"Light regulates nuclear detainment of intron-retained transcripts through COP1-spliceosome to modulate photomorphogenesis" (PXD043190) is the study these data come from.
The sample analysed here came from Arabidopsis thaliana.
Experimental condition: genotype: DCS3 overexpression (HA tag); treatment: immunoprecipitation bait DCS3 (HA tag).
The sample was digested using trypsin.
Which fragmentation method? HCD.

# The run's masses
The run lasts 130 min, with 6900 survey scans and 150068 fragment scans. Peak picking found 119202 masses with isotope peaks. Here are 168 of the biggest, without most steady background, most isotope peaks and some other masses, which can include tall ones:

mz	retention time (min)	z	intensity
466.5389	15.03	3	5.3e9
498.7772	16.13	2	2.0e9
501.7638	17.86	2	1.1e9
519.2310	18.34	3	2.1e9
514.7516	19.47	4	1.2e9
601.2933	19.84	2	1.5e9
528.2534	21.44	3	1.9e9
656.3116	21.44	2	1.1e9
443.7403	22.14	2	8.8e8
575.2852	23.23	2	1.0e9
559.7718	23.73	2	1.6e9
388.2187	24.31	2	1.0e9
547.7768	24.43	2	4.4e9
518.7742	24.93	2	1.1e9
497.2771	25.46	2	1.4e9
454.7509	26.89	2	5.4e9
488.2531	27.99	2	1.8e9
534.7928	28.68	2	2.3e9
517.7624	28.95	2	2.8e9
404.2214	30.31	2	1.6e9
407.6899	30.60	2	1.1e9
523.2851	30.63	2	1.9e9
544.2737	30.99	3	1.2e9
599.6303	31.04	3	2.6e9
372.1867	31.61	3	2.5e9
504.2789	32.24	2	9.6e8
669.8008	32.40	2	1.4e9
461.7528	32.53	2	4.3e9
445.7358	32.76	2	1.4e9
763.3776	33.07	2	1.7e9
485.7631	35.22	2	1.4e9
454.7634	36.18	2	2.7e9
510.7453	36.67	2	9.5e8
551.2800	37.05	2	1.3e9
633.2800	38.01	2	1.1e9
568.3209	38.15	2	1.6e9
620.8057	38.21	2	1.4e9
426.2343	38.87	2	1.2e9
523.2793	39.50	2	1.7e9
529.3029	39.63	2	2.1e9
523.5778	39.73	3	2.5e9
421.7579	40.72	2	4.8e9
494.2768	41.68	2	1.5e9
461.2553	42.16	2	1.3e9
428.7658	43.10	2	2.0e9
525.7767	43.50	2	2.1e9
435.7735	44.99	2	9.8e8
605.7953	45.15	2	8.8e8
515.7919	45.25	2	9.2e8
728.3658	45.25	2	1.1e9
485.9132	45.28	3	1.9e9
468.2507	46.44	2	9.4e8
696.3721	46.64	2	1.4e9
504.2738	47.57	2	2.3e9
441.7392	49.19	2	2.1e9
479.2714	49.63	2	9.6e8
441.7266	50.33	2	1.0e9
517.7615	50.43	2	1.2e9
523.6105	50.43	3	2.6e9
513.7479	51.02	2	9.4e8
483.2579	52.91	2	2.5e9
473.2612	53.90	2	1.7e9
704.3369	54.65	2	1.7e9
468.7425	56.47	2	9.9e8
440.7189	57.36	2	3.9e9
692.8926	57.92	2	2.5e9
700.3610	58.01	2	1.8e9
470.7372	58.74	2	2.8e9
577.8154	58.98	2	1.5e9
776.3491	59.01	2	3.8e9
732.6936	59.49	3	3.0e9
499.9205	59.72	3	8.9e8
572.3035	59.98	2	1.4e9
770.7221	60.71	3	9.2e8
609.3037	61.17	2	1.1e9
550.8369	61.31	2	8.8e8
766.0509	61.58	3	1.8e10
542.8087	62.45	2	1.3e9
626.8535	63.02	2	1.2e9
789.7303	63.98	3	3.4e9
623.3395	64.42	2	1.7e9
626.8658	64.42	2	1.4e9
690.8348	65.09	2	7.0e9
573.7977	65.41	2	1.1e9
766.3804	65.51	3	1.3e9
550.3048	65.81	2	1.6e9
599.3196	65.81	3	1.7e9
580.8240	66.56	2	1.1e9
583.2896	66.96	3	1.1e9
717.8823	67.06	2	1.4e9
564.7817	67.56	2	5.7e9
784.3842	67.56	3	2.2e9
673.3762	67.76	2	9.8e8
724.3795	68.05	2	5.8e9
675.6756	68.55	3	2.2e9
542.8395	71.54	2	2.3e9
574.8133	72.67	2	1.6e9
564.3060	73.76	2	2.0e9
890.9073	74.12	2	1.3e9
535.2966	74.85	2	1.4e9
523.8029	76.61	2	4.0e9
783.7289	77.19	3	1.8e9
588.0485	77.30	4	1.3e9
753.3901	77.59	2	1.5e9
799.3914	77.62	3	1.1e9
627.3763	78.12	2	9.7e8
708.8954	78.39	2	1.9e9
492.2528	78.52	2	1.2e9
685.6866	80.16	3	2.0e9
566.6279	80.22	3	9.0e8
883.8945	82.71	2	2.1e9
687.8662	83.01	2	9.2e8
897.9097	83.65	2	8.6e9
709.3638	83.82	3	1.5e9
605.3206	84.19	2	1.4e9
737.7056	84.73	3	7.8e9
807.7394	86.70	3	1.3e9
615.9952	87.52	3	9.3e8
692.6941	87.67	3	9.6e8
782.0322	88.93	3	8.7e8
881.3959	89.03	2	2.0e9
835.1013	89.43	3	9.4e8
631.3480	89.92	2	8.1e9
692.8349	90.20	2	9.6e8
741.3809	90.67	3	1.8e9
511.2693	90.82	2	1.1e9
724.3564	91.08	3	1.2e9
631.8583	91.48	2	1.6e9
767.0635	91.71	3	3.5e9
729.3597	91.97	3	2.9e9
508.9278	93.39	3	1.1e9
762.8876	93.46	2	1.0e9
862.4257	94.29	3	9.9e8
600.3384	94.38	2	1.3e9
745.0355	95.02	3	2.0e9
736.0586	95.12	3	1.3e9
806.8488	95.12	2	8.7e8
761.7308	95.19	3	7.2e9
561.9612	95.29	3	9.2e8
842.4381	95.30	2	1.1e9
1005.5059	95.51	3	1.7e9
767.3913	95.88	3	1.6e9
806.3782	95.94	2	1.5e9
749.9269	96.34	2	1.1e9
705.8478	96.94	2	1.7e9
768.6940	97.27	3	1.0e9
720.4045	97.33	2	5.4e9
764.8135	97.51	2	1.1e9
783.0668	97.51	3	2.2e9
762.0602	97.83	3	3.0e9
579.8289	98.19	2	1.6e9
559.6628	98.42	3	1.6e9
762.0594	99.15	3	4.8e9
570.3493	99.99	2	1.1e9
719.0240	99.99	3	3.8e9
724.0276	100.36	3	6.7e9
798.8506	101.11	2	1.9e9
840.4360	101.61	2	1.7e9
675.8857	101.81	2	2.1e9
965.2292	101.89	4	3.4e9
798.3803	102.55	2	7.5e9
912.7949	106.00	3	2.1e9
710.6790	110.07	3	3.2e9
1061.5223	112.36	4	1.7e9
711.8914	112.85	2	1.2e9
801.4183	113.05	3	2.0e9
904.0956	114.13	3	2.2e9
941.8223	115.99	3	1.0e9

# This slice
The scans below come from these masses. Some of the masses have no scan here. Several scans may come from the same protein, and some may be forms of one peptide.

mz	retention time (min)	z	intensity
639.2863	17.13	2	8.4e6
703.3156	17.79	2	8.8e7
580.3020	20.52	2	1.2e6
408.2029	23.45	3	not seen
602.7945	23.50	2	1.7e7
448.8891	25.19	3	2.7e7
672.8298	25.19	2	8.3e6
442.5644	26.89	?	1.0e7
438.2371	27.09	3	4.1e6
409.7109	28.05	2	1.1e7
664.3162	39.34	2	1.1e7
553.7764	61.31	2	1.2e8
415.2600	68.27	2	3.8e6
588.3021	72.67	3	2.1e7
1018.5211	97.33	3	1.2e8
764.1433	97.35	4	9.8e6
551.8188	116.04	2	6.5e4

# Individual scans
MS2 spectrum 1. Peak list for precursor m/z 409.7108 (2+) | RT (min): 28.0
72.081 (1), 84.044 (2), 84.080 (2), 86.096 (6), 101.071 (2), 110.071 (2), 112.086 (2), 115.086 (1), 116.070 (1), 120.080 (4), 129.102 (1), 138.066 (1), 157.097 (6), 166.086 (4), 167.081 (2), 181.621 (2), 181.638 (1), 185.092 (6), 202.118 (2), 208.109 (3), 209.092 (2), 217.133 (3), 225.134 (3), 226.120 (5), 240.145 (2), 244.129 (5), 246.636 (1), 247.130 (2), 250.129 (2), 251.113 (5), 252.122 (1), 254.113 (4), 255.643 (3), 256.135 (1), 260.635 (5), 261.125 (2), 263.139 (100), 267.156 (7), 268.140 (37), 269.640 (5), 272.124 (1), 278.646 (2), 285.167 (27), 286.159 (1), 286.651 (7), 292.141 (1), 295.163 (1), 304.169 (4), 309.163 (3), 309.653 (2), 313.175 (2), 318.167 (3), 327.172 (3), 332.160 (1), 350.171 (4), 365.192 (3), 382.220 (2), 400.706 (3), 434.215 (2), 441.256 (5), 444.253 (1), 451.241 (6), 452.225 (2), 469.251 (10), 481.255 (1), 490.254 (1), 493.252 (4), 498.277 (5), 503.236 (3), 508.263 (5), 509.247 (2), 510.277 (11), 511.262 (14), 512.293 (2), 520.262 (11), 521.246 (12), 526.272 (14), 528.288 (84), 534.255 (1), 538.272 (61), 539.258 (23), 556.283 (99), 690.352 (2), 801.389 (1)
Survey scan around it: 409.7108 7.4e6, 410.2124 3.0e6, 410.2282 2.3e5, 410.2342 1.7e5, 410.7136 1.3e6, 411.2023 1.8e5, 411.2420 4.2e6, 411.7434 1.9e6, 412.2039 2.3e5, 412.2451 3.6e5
Putative peptide: QRPSSPF 99%
Source protein: Protein PLASTID TRANSCRIPTIONALLY ACTIVE 16, chloroplastic (PTAC16, Q9STF2)
Assignments: immonium Q-NH3 84.044 | a1 101.071 | immonium R-NH3 112.086 | immonium F 120.080 | internal PS-CO 157.097 | y1 166.086 | internal PS-H2O 167.081 | internal PS 185.092 | internal PSS-H2O 254.113 | y2 263.139 | b2-H2O 267.156 | b2-NH3 268.140 | b5-H2O(2+) 269.640 | internal PSS 272.124 | b5(2+) 278.646 | b2 285.167 | b6-H2O(2+) 318.167 | b6(2+) 327.172 | y3-H2O 332.160 | y3 350.171 | b3-NH3 365.192 | b3 382.220 | parent-H2O(2+) 400.706 | a4 441.256 | b4-H2O 451.241 | b4-NH3 452.225 | b4 469.251 | a5 528.288 | y5 534.255 | b5-H2O 538.272 | b5-NH3 539.258 | b5 556.283 | y6 690.352

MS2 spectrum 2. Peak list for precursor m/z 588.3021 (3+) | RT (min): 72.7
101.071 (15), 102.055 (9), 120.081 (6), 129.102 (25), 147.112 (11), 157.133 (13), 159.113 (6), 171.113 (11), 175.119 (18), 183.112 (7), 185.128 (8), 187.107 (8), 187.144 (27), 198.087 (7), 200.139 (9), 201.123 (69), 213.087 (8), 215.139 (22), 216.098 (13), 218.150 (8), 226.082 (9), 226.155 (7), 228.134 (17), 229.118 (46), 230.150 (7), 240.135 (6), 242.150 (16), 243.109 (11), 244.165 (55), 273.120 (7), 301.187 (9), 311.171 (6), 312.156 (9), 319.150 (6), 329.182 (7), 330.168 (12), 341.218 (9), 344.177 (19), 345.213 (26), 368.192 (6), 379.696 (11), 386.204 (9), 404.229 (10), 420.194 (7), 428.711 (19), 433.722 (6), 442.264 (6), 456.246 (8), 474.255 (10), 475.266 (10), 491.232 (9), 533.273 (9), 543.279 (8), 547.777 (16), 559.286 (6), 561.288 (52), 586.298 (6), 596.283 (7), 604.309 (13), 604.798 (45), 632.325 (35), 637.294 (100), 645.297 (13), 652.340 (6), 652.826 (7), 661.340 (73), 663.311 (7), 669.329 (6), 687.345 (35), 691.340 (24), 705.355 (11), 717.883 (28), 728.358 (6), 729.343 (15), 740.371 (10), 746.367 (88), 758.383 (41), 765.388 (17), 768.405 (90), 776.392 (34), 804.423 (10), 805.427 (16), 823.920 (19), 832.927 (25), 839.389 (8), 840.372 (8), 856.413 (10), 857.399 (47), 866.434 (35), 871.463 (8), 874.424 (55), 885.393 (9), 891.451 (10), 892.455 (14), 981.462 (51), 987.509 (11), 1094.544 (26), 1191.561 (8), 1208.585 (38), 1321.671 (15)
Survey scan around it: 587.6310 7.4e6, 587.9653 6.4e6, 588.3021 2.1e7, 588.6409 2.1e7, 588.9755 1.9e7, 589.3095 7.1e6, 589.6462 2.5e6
Putative peptide: LGSQFATAIQNASETPK 99%
Source protein: Protein PLASTID TRANSCRIPTIONALLY ACTIVE 16, chloroplastic (PTAC16, Q9STF2)
Assignments: immonium Q 101.071 | immonium E 102.055 | immonium F 120.081 | y1-H2O 129.102 | y1 147.112 | b2 171.113 | y2-H2O 226.155 | y4-NH3(2+) 229.118 | a3 230.150 | b3-H2O 240.135 | y2 244.165 | internal GSQ 273.120 | y3 345.213 | b4-H2O 368.192 | b4 386.204 | y8-H2O(2+) 428.711 | y4-H2O 456.246 | y4 474.255 | b5 533.273 | y5-H2O 543.279 | y5 561.288 | b6-H2O 586.298 | b6 604.309 | y6 632.325 | b7-H2O 687.345 | b7 705.355 | y7-H2O 728.358 | y7-NH3 729.343 | y7 746.367 | b8-H2O 758.383 | b8 776.392 | y8-H2O 856.413 | y8-NH3 857.399 | b9-H2O 871.463 | y8 874.424 | y9 987.509
Probably co-isolated: VETLLNLDTKPYSDR, charge 3, m/z 588.64; its peaks: y1 175.119 | b3 330.168 | y5 637.294 | y6 765.388 | y7 866.434 | y8 981.462 | y9 1094.544 | y10 1208.585 | y11 1321.671

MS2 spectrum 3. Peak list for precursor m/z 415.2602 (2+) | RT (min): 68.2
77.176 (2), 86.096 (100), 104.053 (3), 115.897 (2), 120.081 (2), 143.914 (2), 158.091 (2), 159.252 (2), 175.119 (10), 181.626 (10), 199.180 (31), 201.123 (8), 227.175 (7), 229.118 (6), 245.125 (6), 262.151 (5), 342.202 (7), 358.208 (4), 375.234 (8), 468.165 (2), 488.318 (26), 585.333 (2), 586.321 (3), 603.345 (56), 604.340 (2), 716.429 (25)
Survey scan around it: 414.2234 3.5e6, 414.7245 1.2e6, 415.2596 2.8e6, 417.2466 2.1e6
Putative peptide: LLDLLSR 25% or ILDILSR 25% or IIDLLSR 25% or LIDILSR 25%
Source protein: F-box protein At1g67130 (At1g67130, Q3ECH0) (or a close relative)
Assignments (best match): immonium L/I 86.096 | y1-NH3 158.091 | y1 175.119 | a2 199.180 | internal LS 201.123 | b2 227.175 | internal LD 229.118 | y2-NH3 245.125 | y2 262.151 | b3 342.202 | y3-NH3 358.208 | y3 375.234 | y4 488.318 | y5-H2O 585.333 | y5-NH3 586.321 | y5 603.345 | y6 716.429

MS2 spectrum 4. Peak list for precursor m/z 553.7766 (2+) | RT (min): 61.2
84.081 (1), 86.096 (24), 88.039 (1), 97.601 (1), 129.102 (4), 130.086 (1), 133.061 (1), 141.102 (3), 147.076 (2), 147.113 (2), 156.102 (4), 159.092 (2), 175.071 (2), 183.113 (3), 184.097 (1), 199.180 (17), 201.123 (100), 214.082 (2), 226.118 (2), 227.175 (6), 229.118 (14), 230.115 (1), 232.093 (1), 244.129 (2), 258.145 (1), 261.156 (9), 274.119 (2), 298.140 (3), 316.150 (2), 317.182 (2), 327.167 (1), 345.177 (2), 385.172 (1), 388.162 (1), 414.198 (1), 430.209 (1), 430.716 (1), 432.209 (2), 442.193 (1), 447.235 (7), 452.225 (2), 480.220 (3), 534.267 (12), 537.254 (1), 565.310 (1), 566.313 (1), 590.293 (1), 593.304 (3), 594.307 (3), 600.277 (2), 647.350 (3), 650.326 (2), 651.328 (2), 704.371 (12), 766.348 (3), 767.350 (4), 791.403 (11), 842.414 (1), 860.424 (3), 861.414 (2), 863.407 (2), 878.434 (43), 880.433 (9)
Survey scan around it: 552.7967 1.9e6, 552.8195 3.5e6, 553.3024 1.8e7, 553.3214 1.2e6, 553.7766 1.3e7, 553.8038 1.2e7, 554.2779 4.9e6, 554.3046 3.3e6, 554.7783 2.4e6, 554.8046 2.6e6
Putative peptide: DISSGLSWNK 99%
Source protein: Protein PLASTID TRANSCRIPTIONALLY ACTIVE 16, chloroplastic (PTAC16, Q9STF2)
Assignments: immonium K-NH3 84.081 | immonium L/I 86.096 | a1 88.039 | y1-H2O 129.102 | y1-NH3 130.086 | internal SS-CO 147.076 | y1 147.113 | immonium W 159.092 | internal SS 175.071 | a2 201.123 | internal SSG-H2O 214.082 | b2 229.118 | internal SSG 232.093 | y2-NH3 244.129 | internal SGL 258.145 | y2 261.156 | internal SW 274.119 | b3-H2O 298.140 | b3 316.150 | internal ISSG 345.177 | b4-H2O 385.172 | internal SWN 388.162 | y3-NH3 430.209 | y8-H2O(2+) 430.716 | b5-H2O 442.193 | y3 447.235 | y4 534.267 | y5 647.350 | y6 704.371 | y7 791.403 | y8-H2O 860.424 | y8-NH3 861.414 | y8 878.434

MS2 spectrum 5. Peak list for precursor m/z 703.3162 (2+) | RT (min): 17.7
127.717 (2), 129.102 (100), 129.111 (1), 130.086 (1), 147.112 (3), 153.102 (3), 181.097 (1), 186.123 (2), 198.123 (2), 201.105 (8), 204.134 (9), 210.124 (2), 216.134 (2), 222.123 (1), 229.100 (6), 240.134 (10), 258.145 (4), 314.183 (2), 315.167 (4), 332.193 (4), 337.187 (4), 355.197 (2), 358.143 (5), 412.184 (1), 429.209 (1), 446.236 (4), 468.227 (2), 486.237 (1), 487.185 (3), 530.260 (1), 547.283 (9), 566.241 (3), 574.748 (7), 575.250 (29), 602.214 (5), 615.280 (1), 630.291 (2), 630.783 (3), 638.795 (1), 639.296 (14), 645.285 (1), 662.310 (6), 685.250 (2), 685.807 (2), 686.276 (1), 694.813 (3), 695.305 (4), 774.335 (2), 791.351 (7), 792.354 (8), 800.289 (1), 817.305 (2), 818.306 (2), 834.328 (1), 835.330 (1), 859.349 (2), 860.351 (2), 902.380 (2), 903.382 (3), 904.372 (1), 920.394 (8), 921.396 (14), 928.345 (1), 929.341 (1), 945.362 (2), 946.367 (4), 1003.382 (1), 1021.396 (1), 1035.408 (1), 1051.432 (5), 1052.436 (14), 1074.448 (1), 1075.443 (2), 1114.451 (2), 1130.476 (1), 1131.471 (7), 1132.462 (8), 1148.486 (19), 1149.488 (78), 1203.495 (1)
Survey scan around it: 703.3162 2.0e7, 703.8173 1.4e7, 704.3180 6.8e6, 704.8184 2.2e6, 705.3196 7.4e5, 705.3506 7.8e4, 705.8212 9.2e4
Putative peptide: (ac)-SKPMEEDTNQGK 99%
Source protein: a variant or close relative of snRNP core protein D2 (C24_LOCUS16545, A0A5S9XN75)
Assignments: y1-H2O 129.102 | y1-NH3 130.086 | y1 147.112 | y2-H2O 186.123 | y2 204.134 | b2-H2O 240.134 | b2 258.145 | y3-H2O 314.183 | y3-NH3 315.167 | y3 332.193 | b3-H2O 337.187 | b3 355.197 | internal PME 358.143 | y4-NH3 429.209 | y4 446.236 | b4-H2O 468.227 | b4 486.237 | internal PMEE 487.185 | y5-NH3 530.260 | y5 547.283 | y10(2+) 574.748 | internal PMEED 602.214 | b5 615.280 | y11(2+) 638.795 | y6-NH3 645.285 | y6 662.310 | y7 791.351 | b7 859.349 | y8-H2O 902.380 | y8 920.394 | y9 1051.432 | b9 1074.448 | b9 iso1 1075.443 | y10-H2O 1130.476 | y10-NH3 1131.471 | y10 1148.486

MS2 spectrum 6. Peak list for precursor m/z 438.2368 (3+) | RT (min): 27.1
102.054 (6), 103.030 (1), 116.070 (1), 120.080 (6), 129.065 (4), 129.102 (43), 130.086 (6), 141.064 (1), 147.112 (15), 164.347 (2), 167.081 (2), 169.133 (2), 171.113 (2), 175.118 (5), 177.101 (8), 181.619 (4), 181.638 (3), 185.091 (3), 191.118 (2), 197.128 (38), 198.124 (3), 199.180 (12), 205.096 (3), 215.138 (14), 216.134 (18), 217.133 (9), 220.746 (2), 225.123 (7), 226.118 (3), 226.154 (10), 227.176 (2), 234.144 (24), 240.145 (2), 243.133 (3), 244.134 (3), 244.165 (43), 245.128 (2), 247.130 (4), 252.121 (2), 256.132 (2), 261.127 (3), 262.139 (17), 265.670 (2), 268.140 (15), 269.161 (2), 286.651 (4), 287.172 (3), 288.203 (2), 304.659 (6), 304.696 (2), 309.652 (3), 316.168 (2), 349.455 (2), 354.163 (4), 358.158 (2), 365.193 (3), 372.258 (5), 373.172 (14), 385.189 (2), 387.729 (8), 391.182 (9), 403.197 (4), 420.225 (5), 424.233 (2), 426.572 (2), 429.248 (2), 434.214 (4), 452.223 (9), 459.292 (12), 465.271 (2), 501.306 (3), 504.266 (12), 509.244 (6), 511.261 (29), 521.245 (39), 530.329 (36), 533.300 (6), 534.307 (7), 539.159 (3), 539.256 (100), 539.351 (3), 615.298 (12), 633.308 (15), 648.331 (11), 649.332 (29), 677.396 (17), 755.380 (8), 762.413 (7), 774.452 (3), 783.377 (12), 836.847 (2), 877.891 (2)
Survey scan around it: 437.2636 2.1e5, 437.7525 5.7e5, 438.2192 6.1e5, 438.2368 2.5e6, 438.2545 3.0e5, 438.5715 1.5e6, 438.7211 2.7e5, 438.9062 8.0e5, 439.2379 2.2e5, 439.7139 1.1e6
Putative peptide: (pyro)-QRPSSPFASKPK 99%
Source protein: Protein PLASTID TRANSCRIPTIONALLY ACTIVE 16, chloroplastic (PTAC16, Q9STF2)
Assignments: immonium F 120.080 | y1-H2O 129.102 | y1-NH3 130.086 | y1 147.112 | internal PS-H2O 167.081 | internal PS 185.091 | internal SK-H2O 198.124 | internal SK 216.134 | internal PF-CO 217.133 | y2-H2O 226.154 | a2 240.145 | y2 244.165 | internal PF 245.128 | b5-H2O(2+) 261.127 | y5(2+) 265.670 | b2 268.140 | internal ASK-H2O 269.161 | internal ASK 287.172 | b6-H2O(2+) 309.652 | b3 365.193 | y3 372.258 | y7(2+) 387.729 | internal SPFA 403.197 | b4-H2O 434.214 | b4 452.223 | y4 459.292 | a5 511.261 | b5-H2O 521.245 | y5 530.329 | b5 539.256 | y6 677.396 | a7 755.380 | y7 774.452 | b7 783.377

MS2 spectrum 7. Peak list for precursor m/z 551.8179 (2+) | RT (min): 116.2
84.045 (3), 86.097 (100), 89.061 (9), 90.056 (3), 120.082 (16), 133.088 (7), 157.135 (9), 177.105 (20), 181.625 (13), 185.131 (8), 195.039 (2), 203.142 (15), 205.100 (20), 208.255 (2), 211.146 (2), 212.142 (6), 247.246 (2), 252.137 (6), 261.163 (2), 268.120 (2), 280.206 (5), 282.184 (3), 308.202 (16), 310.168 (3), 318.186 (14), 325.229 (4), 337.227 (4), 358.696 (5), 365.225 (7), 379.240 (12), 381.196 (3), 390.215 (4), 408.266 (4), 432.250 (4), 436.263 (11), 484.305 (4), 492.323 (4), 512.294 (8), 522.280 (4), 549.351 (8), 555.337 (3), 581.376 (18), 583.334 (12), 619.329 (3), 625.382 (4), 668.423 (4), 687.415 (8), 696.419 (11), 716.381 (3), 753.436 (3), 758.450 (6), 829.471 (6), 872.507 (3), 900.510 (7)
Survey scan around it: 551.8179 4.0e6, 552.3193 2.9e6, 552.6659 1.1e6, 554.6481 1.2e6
Putative peptide: GFIFGPPIALA 95%
Source protein: Adenine phosphoribosyltransferase 1, chloroplastic (APT1, P31166) (or a close relative)
Assignments: immonium L/I 86.097 | y1 90.056 | immonium F 120.082 | a2 177.105 | y2-H2O 185.131 | y2 203.142 | b2 205.100 | internal PI 211.146 | internal GPP 252.137 | internal FI 261.163 | internal PIA 282.184 | internal PPI 308.202 | b3 318.186 | internal GPPI 365.225 | internal PPIA 379.240 | internal PPIAL 492.323 | b5 522.280 | y6 581.376 | b6 619.329 | b7 716.381 | b8 829.471 | b9 900.510

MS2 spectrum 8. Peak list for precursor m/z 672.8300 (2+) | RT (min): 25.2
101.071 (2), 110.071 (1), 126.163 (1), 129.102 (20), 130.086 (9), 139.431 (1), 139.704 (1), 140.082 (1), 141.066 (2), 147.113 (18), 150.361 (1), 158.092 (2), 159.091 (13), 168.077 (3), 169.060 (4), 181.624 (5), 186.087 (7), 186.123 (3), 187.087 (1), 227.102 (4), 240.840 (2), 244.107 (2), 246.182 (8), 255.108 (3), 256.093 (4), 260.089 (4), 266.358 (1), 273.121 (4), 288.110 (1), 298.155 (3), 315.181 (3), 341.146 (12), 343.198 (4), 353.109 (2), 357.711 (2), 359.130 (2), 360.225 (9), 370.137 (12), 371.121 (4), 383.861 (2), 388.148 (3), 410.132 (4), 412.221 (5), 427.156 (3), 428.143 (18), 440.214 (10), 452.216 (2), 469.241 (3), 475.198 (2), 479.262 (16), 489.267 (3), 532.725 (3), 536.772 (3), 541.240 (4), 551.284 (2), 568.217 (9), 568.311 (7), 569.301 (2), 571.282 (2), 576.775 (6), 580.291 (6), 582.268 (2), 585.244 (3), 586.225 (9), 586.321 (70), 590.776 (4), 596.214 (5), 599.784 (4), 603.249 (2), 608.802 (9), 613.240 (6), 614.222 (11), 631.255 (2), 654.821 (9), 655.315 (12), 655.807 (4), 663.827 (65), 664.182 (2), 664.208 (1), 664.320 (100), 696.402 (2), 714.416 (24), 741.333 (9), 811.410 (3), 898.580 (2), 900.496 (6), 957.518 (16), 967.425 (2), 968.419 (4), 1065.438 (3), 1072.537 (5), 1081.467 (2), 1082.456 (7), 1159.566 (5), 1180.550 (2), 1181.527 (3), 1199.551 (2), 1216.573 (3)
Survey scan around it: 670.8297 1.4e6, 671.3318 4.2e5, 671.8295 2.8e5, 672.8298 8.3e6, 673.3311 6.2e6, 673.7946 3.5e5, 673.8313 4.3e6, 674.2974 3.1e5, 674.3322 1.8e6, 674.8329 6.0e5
Putative peptide: QGSDGWKPENVK 99%
Source protein: Embryo-specific protein ATS3A (ATS3A, Q681K2)
Assignments: a1 101.071 | y1-H2O 129.102 | y1-NH3 130.086 | y1 147.113 | a2 158.092 | immonium W 159.091 | b2-H2O 168.077 | b2-NH3 169.060 | b2 186.087 | internal PE 227.102 | internal GW 244.107 | y2 246.182 | b3-H2O 255.108 | b3-NH3 256.093 | internal GSD 260.089 | b3 273.121 | internal WK 315.181 | internal PEN 341.146 | y3-NH3 343.198 | y6(2+) 357.711 | y3 360.225 | b4-H2O 370.137 | b4-NH3 371.121 | b4 388.148 | b5-H2O 427.156 | b5-NH3 428.143 | internal PENV 440.214 | internal KPEN 469.241 | y8(2+) 479.262 | y4 489.267 | y9(2+) 536.772 | b10-H2O(2+) 541.240 | y5-H2O 568.311 | y5-NH3 569.301 | y10-H2O(2+) 571.282 | y10(2+) 580.291 | y5 586.321 | b11-H2O(2+) 590.776 | b11(2+) 599.784 | a6 603.249 | y11(2+) 608.802 | b6-H2O 613.240 | b6-NH3 614.222 | b6 631.255 | parent-H2O(2+) 663.827 | parent-NH3(2+) 664.320 | y6-H2O 696.402 | y6 714.416 | b7-H2O 741.333 | y7 900.496 | y8 957.518 | b9-H2O 967.425 | b9-NH3 968.419 | y9 1072.537 | b10-H2O 1081.467 | b10-NH3 1082.456 | y10 1159.566 | b11-H2O 1180.550 | b11-NH3 1181.527

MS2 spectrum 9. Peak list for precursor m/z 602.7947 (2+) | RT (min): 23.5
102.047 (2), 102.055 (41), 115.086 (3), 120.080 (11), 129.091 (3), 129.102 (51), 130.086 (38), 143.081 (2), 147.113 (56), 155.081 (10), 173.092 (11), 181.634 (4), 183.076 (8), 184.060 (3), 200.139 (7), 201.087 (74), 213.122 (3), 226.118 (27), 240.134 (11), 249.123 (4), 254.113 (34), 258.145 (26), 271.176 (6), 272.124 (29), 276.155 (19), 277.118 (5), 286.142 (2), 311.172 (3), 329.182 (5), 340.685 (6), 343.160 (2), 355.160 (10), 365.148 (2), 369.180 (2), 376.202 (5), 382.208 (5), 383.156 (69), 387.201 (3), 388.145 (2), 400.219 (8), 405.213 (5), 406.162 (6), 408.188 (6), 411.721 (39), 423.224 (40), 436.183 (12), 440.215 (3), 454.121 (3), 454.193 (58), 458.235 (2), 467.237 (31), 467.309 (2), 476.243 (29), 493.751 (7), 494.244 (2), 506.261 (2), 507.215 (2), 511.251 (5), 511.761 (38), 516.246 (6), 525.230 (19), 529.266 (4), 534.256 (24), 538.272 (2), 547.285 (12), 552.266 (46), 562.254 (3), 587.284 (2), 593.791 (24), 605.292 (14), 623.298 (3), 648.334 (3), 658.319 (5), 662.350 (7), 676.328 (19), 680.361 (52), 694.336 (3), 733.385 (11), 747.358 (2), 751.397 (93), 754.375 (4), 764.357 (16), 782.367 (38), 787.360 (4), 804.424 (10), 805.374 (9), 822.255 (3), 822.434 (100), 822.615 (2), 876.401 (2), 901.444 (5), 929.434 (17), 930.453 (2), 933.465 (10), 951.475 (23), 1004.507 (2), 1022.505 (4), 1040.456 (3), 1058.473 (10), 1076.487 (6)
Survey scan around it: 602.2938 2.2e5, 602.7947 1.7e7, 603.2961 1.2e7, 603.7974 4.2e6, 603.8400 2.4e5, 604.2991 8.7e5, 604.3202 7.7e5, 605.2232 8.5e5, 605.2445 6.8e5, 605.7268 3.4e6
Putative peptide: no peptide assigned

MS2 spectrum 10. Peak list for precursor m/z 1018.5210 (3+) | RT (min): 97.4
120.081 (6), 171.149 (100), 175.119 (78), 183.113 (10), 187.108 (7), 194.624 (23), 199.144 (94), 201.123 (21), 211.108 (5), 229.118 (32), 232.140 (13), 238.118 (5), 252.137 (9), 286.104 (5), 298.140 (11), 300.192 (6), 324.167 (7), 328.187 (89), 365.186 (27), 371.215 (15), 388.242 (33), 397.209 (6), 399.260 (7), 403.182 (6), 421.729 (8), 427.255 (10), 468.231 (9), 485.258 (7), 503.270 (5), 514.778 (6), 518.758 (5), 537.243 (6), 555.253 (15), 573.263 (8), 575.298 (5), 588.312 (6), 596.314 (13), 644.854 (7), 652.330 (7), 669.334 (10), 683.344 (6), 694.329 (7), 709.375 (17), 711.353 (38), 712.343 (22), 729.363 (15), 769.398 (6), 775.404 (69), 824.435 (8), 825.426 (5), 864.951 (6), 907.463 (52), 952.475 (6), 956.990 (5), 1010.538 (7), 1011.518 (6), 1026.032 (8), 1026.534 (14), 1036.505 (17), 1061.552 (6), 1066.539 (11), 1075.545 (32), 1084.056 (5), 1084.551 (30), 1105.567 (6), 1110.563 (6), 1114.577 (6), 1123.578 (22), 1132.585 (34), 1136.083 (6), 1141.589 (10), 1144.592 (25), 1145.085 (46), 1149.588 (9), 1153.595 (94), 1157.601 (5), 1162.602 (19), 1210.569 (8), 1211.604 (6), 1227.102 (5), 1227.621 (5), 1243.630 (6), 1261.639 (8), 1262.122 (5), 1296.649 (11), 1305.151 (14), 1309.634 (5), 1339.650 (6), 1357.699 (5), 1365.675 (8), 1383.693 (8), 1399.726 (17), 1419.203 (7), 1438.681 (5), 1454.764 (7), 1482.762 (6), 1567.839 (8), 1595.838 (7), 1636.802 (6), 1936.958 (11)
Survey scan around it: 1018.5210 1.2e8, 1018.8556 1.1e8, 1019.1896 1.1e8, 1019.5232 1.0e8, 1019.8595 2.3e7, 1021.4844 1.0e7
Putative peptide: VVEVSTDPSAPSRPVDELFSVIPEDGRR 99%
Source protein: Protein PLASTID TRANSCRIPTIONALLY ACTIVE 16, chloroplastic (PTAC16, Q9STF2)
Assignments: immonium F 120.081 | a2 171.149 | y1 175.119 | internal VS 187.108 | y3(2+) 194.624 | b2 199.144 | internal VE-CO 201.123 | internal VE-H2O 211.108 | internal VE 229.118 | y4(2+) 252.137 | a3 300.192 | b3 328.187 | y6(2+) 365.186 | y3-NH3 371.215 | y3 388.242 | a4 399.260 | internal VSTD 403.182 | y7(2+) 421.729 | b4 427.255 | y4-H2O 485.258 | y4 503.270 | y9(2+) 514.778 | internal PEDGR 555.253 | y10(2+) 588.312 | internal PSAPSR 596.314 | y11(2+) 644.854 | y12(2+) 709.375 | y6-H2O 711.353 | y6 729.363 | y7-H2O 824.435 | y7-NH3 825.426 | y15(2+) 864.951 | y26(3+) 952.475 | y9-H2O 1010.538 | y9-NH3 1011.518 | y18-H2O(2+) 1026.032 | y18-NH3(2+) 1026.534 | y19-H2O(2+) 1061.552 | y20-NH3(2+) 1105.567 | y21-H2O(2+) 1153.595 | y10-H2O 1157.601 | y21(2+) 1162.602 | y22-NH3(2+) 1211.604 | y23-H2O(2+) 1261.639 | y23-NH3(2+) 1262.122 | y24-H2O(2+) 1305.151 | y12-H2O 1399.726 | y26-H2O(2+) 1419.203

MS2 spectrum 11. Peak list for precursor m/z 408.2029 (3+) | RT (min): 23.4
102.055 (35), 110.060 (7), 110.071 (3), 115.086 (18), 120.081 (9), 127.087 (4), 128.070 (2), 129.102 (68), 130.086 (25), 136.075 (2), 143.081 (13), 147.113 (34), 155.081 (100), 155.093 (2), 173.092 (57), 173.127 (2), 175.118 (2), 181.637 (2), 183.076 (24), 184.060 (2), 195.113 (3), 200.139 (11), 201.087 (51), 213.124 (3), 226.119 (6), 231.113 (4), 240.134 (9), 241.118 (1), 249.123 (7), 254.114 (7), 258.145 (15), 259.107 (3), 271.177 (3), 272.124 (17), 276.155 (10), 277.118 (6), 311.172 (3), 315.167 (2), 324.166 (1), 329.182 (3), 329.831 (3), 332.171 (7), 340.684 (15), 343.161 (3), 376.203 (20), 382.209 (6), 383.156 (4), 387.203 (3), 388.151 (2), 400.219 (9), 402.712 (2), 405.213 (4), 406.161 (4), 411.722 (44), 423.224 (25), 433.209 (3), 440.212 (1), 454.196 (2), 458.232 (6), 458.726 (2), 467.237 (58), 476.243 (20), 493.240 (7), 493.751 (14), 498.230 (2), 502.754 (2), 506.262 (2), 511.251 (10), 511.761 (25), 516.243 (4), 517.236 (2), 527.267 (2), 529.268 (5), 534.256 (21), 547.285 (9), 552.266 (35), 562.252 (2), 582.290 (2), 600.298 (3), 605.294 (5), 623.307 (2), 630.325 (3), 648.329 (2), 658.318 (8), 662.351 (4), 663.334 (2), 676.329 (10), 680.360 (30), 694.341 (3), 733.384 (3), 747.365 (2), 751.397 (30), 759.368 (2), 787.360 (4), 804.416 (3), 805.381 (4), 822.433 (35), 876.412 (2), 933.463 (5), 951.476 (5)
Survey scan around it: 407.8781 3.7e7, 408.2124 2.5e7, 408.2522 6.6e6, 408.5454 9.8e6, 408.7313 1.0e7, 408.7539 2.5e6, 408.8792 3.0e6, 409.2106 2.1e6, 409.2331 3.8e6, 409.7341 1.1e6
Putative peptide: EAAEAAKEFEK 99%
Source protein: Protein PLASTID TRANSCRIPTIONALLY ACTIVE 16, chloroplastic (PTAC16, Q9STF2)
Assignments: a1 102.055 | internal AA-CO 115.086 | immonium F 120.081 | y1-H2O 129.102 | y1-NH3 130.086 | internal AA 143.081 | y1 147.113 | a2 173.092 | b2-H2O 183.076 | internal AK 200.139 | b2 201.087 | internal EF-CO 249.123 | b3-H2O 254.114 | y2-H2O 258.145 | internal EF-H2O 259.107 | internal AAK 271.177 | b3 272.124 | y2 276.155 | internal EF 277.118 | internal AKE-H2O 311.172 | internal AKE 329.182 | y5-NH3(2+) 332.171 | y5(2+) 340.684 | internal AAEA 343.161 | y6(2+) 376.203 | b4-H2O 383.156 | internal EFE-H2O 388.151 | internal EAAK 400.219 | y7-H2O(2+) 402.712 | y3-H2O 405.213 | internal EFE 406.161 | y7(2+) 411.722 | y3 423.224 | b5-H2O 454.196 | y8-H2O(2+) 467.237 | y8(2+) 476.243 | y9-H2O(2+) 502.754 | y9(2+) 511.761 | y4-H2O 534.256 | y10(2+) 547.285 | y4 552.266 | y5-H2O 662.351 | y5-NH3 663.334 | y5 680.360 | y6-H2O 733.384 | y6 751.397 | y7 822.433 | y8-H2O 933.463 | y8 951.476

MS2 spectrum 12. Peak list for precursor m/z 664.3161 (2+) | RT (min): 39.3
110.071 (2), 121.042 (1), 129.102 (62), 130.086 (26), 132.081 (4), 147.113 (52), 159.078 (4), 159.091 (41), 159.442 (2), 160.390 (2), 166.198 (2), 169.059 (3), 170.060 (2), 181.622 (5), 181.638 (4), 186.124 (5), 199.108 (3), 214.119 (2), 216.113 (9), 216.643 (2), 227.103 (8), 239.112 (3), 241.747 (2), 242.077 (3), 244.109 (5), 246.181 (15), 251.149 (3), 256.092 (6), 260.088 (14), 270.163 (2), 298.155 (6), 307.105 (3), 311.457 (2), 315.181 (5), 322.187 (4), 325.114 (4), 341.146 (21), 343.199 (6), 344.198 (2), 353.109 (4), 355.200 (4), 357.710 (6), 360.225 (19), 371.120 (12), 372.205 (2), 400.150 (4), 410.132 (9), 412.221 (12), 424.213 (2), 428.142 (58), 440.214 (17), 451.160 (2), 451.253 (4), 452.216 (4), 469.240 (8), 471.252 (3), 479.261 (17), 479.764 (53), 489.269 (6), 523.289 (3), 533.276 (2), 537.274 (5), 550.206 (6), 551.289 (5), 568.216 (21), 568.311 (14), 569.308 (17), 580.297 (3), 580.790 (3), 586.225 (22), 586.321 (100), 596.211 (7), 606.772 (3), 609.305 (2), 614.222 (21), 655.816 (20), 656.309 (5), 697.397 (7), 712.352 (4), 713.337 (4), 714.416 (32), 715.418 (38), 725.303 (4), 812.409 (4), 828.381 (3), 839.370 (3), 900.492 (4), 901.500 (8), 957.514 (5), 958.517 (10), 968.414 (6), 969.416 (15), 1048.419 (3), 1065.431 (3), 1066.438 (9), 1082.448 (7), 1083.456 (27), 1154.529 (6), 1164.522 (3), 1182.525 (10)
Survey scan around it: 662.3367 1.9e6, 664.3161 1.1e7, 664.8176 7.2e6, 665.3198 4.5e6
Against scan 8, the neutral mass is about 17.03 Da lighter. Shared peaks include that scan's y4, y5, y6, y6(2+), y7, y8, y8(2+) and y10(2+). Moved by the same mass: that scan's b2 to 169.059, b3 to 256.092, b4 to 371.120, b6 to 614.222.
Putative peptide: (pyro)-QGSDGWKPENVK 99%
Source protein: Embryo-specific protein ATS3A (ATS3A, Q681K2)
Assignments: y1-H2O 129.102 | y1-NH3 130.086 | y1 147.113 | immonium W 159.091 | b2 169.059 | internal NV-CO 186.124 | internal PE-CO 199.108 | internal NV 214.119 | internal GW-CO 216.113 | internal PE 227.103 | internal GSD-H2O 242.077 | internal GW 244.109 | y2 246.181 | b3 256.092 | internal GSD 260.088 | internal WK 315.181 | internal PEN 341.146 | y3-NH3 343.199 | b4-H2O 353.109 | internal KPE 355.200 | y6(2+) 357.710 | y3 360.225 | b4 371.120 | internal GWK 372.205 | a5 400.150 | b5-H2O 410.132 | b5 428.142 | internal PENV 440.214 | internal KPEN 469.240 | y4-H2O 471.252 | y8(2+) 479.261 | y4 489.269 | y5-H2O 568.311 | y10(2+) 580.297 | a6 586.225 | y5 586.321 | b6-H2O 596.211 | b6 614.222 | y6-NH3 697.397 | y6 714.416 | b8 839.370 | y7 900.492 | y8 957.514 | b9 968.414 | b10-NH3 1065.431 | b10 1082.448

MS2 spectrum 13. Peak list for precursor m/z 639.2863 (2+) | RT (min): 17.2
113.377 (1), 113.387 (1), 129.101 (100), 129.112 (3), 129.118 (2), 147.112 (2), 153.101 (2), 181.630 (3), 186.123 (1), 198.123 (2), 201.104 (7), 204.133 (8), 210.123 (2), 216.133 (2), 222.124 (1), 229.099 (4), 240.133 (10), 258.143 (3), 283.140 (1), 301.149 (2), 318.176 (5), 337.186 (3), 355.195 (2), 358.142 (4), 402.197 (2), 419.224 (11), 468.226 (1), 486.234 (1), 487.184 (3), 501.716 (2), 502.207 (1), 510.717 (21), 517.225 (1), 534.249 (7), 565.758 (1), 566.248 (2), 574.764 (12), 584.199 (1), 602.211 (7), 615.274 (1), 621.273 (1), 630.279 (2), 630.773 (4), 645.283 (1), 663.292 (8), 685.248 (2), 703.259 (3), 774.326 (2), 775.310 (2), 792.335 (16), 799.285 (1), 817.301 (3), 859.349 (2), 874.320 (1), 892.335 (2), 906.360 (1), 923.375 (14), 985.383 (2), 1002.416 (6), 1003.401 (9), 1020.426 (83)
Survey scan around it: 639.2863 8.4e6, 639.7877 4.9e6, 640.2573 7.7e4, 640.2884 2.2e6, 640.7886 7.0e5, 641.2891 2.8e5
Putative peptide: (ac)-SKPMEEDTNGK 99%
Source protein: snRNP core protein D2 (C24_LOCUS16545, A0A5S9XN75)
Assignments: y1-H2O 129.101 | y1 147.112 | y2-H2O 186.123 | internal PM-CO 201.104 | y2 204.133 | internal PM 229.099 | b2-H2O 240.133 | b2 258.143 | y3-NH3 301.149 | y3 318.176 | b3-H2O 337.186 | b3 355.195 | internal PME 358.142 | y4-NH3 402.197 | y4 419.224 | b4-H2O 468.226 | b4 486.234 | internal PMEE 487.184 | y9-H2O(2+) 501.716 | y9-NH3(2+) 502.207 | y9(2+) 510.717 | y5-NH3 517.225 | y5 534.249 | y10-H2O(2+) 565.758 | y10-NH3(2+) 566.248 | y10(2+) 574.764 | internal PMEED 602.211 | b5 615.274 | parent-H2O(2+) 630.279 | parent-NH3(2+) 630.773 | y6-H2O 645.283 | y6 663.292 | internal PMEEDT 703.259 | y7-H2O 774.326 | y7-NH3 775.310 | y7 792.335 | b7 859.349 | y8 923.375 | y9-H2O 1002.416 | y9-NH3 1003.401 | y9 1020.426

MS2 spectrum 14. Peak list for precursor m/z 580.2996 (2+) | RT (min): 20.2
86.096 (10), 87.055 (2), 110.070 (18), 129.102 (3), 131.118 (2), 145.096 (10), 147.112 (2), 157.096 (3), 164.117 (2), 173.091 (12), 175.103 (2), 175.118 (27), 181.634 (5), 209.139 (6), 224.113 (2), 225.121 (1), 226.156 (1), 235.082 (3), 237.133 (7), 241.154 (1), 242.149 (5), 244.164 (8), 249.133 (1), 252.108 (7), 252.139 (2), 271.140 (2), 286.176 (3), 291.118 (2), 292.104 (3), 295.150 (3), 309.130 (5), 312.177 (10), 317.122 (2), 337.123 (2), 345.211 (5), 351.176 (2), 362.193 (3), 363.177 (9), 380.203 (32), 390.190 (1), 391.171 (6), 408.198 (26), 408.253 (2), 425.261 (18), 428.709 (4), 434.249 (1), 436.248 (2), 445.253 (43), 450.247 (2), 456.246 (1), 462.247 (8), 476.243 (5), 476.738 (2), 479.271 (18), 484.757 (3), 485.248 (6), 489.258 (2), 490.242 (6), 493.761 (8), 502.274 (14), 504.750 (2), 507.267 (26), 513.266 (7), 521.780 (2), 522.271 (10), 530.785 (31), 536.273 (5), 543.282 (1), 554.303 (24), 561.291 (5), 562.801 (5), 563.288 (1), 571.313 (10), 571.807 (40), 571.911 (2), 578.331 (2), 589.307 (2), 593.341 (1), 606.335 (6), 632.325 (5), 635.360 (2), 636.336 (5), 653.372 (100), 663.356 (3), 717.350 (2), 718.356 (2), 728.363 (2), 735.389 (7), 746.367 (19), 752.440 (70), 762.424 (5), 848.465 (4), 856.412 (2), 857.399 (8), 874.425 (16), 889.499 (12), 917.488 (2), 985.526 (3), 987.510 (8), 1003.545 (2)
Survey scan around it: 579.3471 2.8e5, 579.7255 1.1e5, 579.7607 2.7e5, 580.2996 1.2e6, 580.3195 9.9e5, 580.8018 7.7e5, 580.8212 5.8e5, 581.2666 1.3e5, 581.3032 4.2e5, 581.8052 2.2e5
Compared with scan 2, this peptide measures about 603.30 Da lighter. Shared peaks include scan 2's y1, y2, y3, y5, y6, y7, y8 and y9. Shifted by that mass: that scan's b8 to 173.091 (b2 here).
Putative peptide: TAIQNASETPK 90%
Source protein: Protein PLASTID TRANSCRIPTIONALLY ACTIVE 16, chloroplastic (PTAC16, Q9STF2)
Assignments: immonium L/I 86.096 | immonium N 87.055 | y1-H2O 129.102 | a2 145.096 | y1 147.112 | b2 173.091 | y2-H2O 226.156 | y2 244.164 | b3 286.176 | y3 345.211 | y8-H2O(2+) 428.709 | y4-H2O 456.246 | y9-H2O(2+) 485.248 | y5-H2O 543.282 | y5 561.291 | y6 632.325 | y7-H2O 728.363 | y7 746.367 | y8-H2O 856.412 | y8-NH3 857.399 | y8 874.425 | y9 987.510

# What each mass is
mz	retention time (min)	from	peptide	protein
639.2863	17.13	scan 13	(ac)-SKPMEEDTNGK	snRNP core protein D2 (A0A5S9XN75)
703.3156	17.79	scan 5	(ac)-SKPMEEDTNQGK	a variant or close relative of snRNP core protein D2 (A0A5S9XN75)
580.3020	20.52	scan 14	TAIQNASETPK	PTAC16
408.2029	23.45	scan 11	EAAEAAKEFEK	PTAC16
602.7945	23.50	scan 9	no label	-
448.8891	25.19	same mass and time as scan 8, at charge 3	QGSDGWKPENVK	ATS3A
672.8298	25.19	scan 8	QGSDGWKPENVK	ATS3A
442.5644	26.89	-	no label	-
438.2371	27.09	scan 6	(pyro)-QRPSSPFASKPK	PTAC16
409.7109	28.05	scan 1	QRPSSPF	PTAC16
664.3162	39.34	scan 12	(pyro)-QGSDGWKPENVK	ATS3A
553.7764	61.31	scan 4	DISSGLSWNK	PTAC16
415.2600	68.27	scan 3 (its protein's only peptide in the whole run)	LLDLLSR (I or L uncertain)	At1g67130 (or a close relative) (rests on one peptide)
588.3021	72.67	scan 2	LGSQFATAIQNASETPK	PTAC16
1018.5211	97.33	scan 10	VVEVSTDPSAPSRPVDELFSVIPEDGRR	PTAC16
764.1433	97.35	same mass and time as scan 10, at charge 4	VVEVSTDPSAPSRPVDELFSVIPEDGRR	PTAC16
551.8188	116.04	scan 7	GFIFGPPIALA	APT1 (or a close relative)

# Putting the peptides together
- Scans 1, 2, 4, 6, 10, 11 and 14: 7 peptides of Protein PLASTID TRANSCRIPTIONALLY ACTIVE 16, chloroplastic (PTAC16, Q9STF2). These scans cover residues 319-346, 371-381, 420-446 and 470-481 of its 510 residues.
- Scans 5 and 13: 2 peptides of snRNP core protein D2 (C24_LOCUS16545, A0A5S9XN75) or of its close relatives.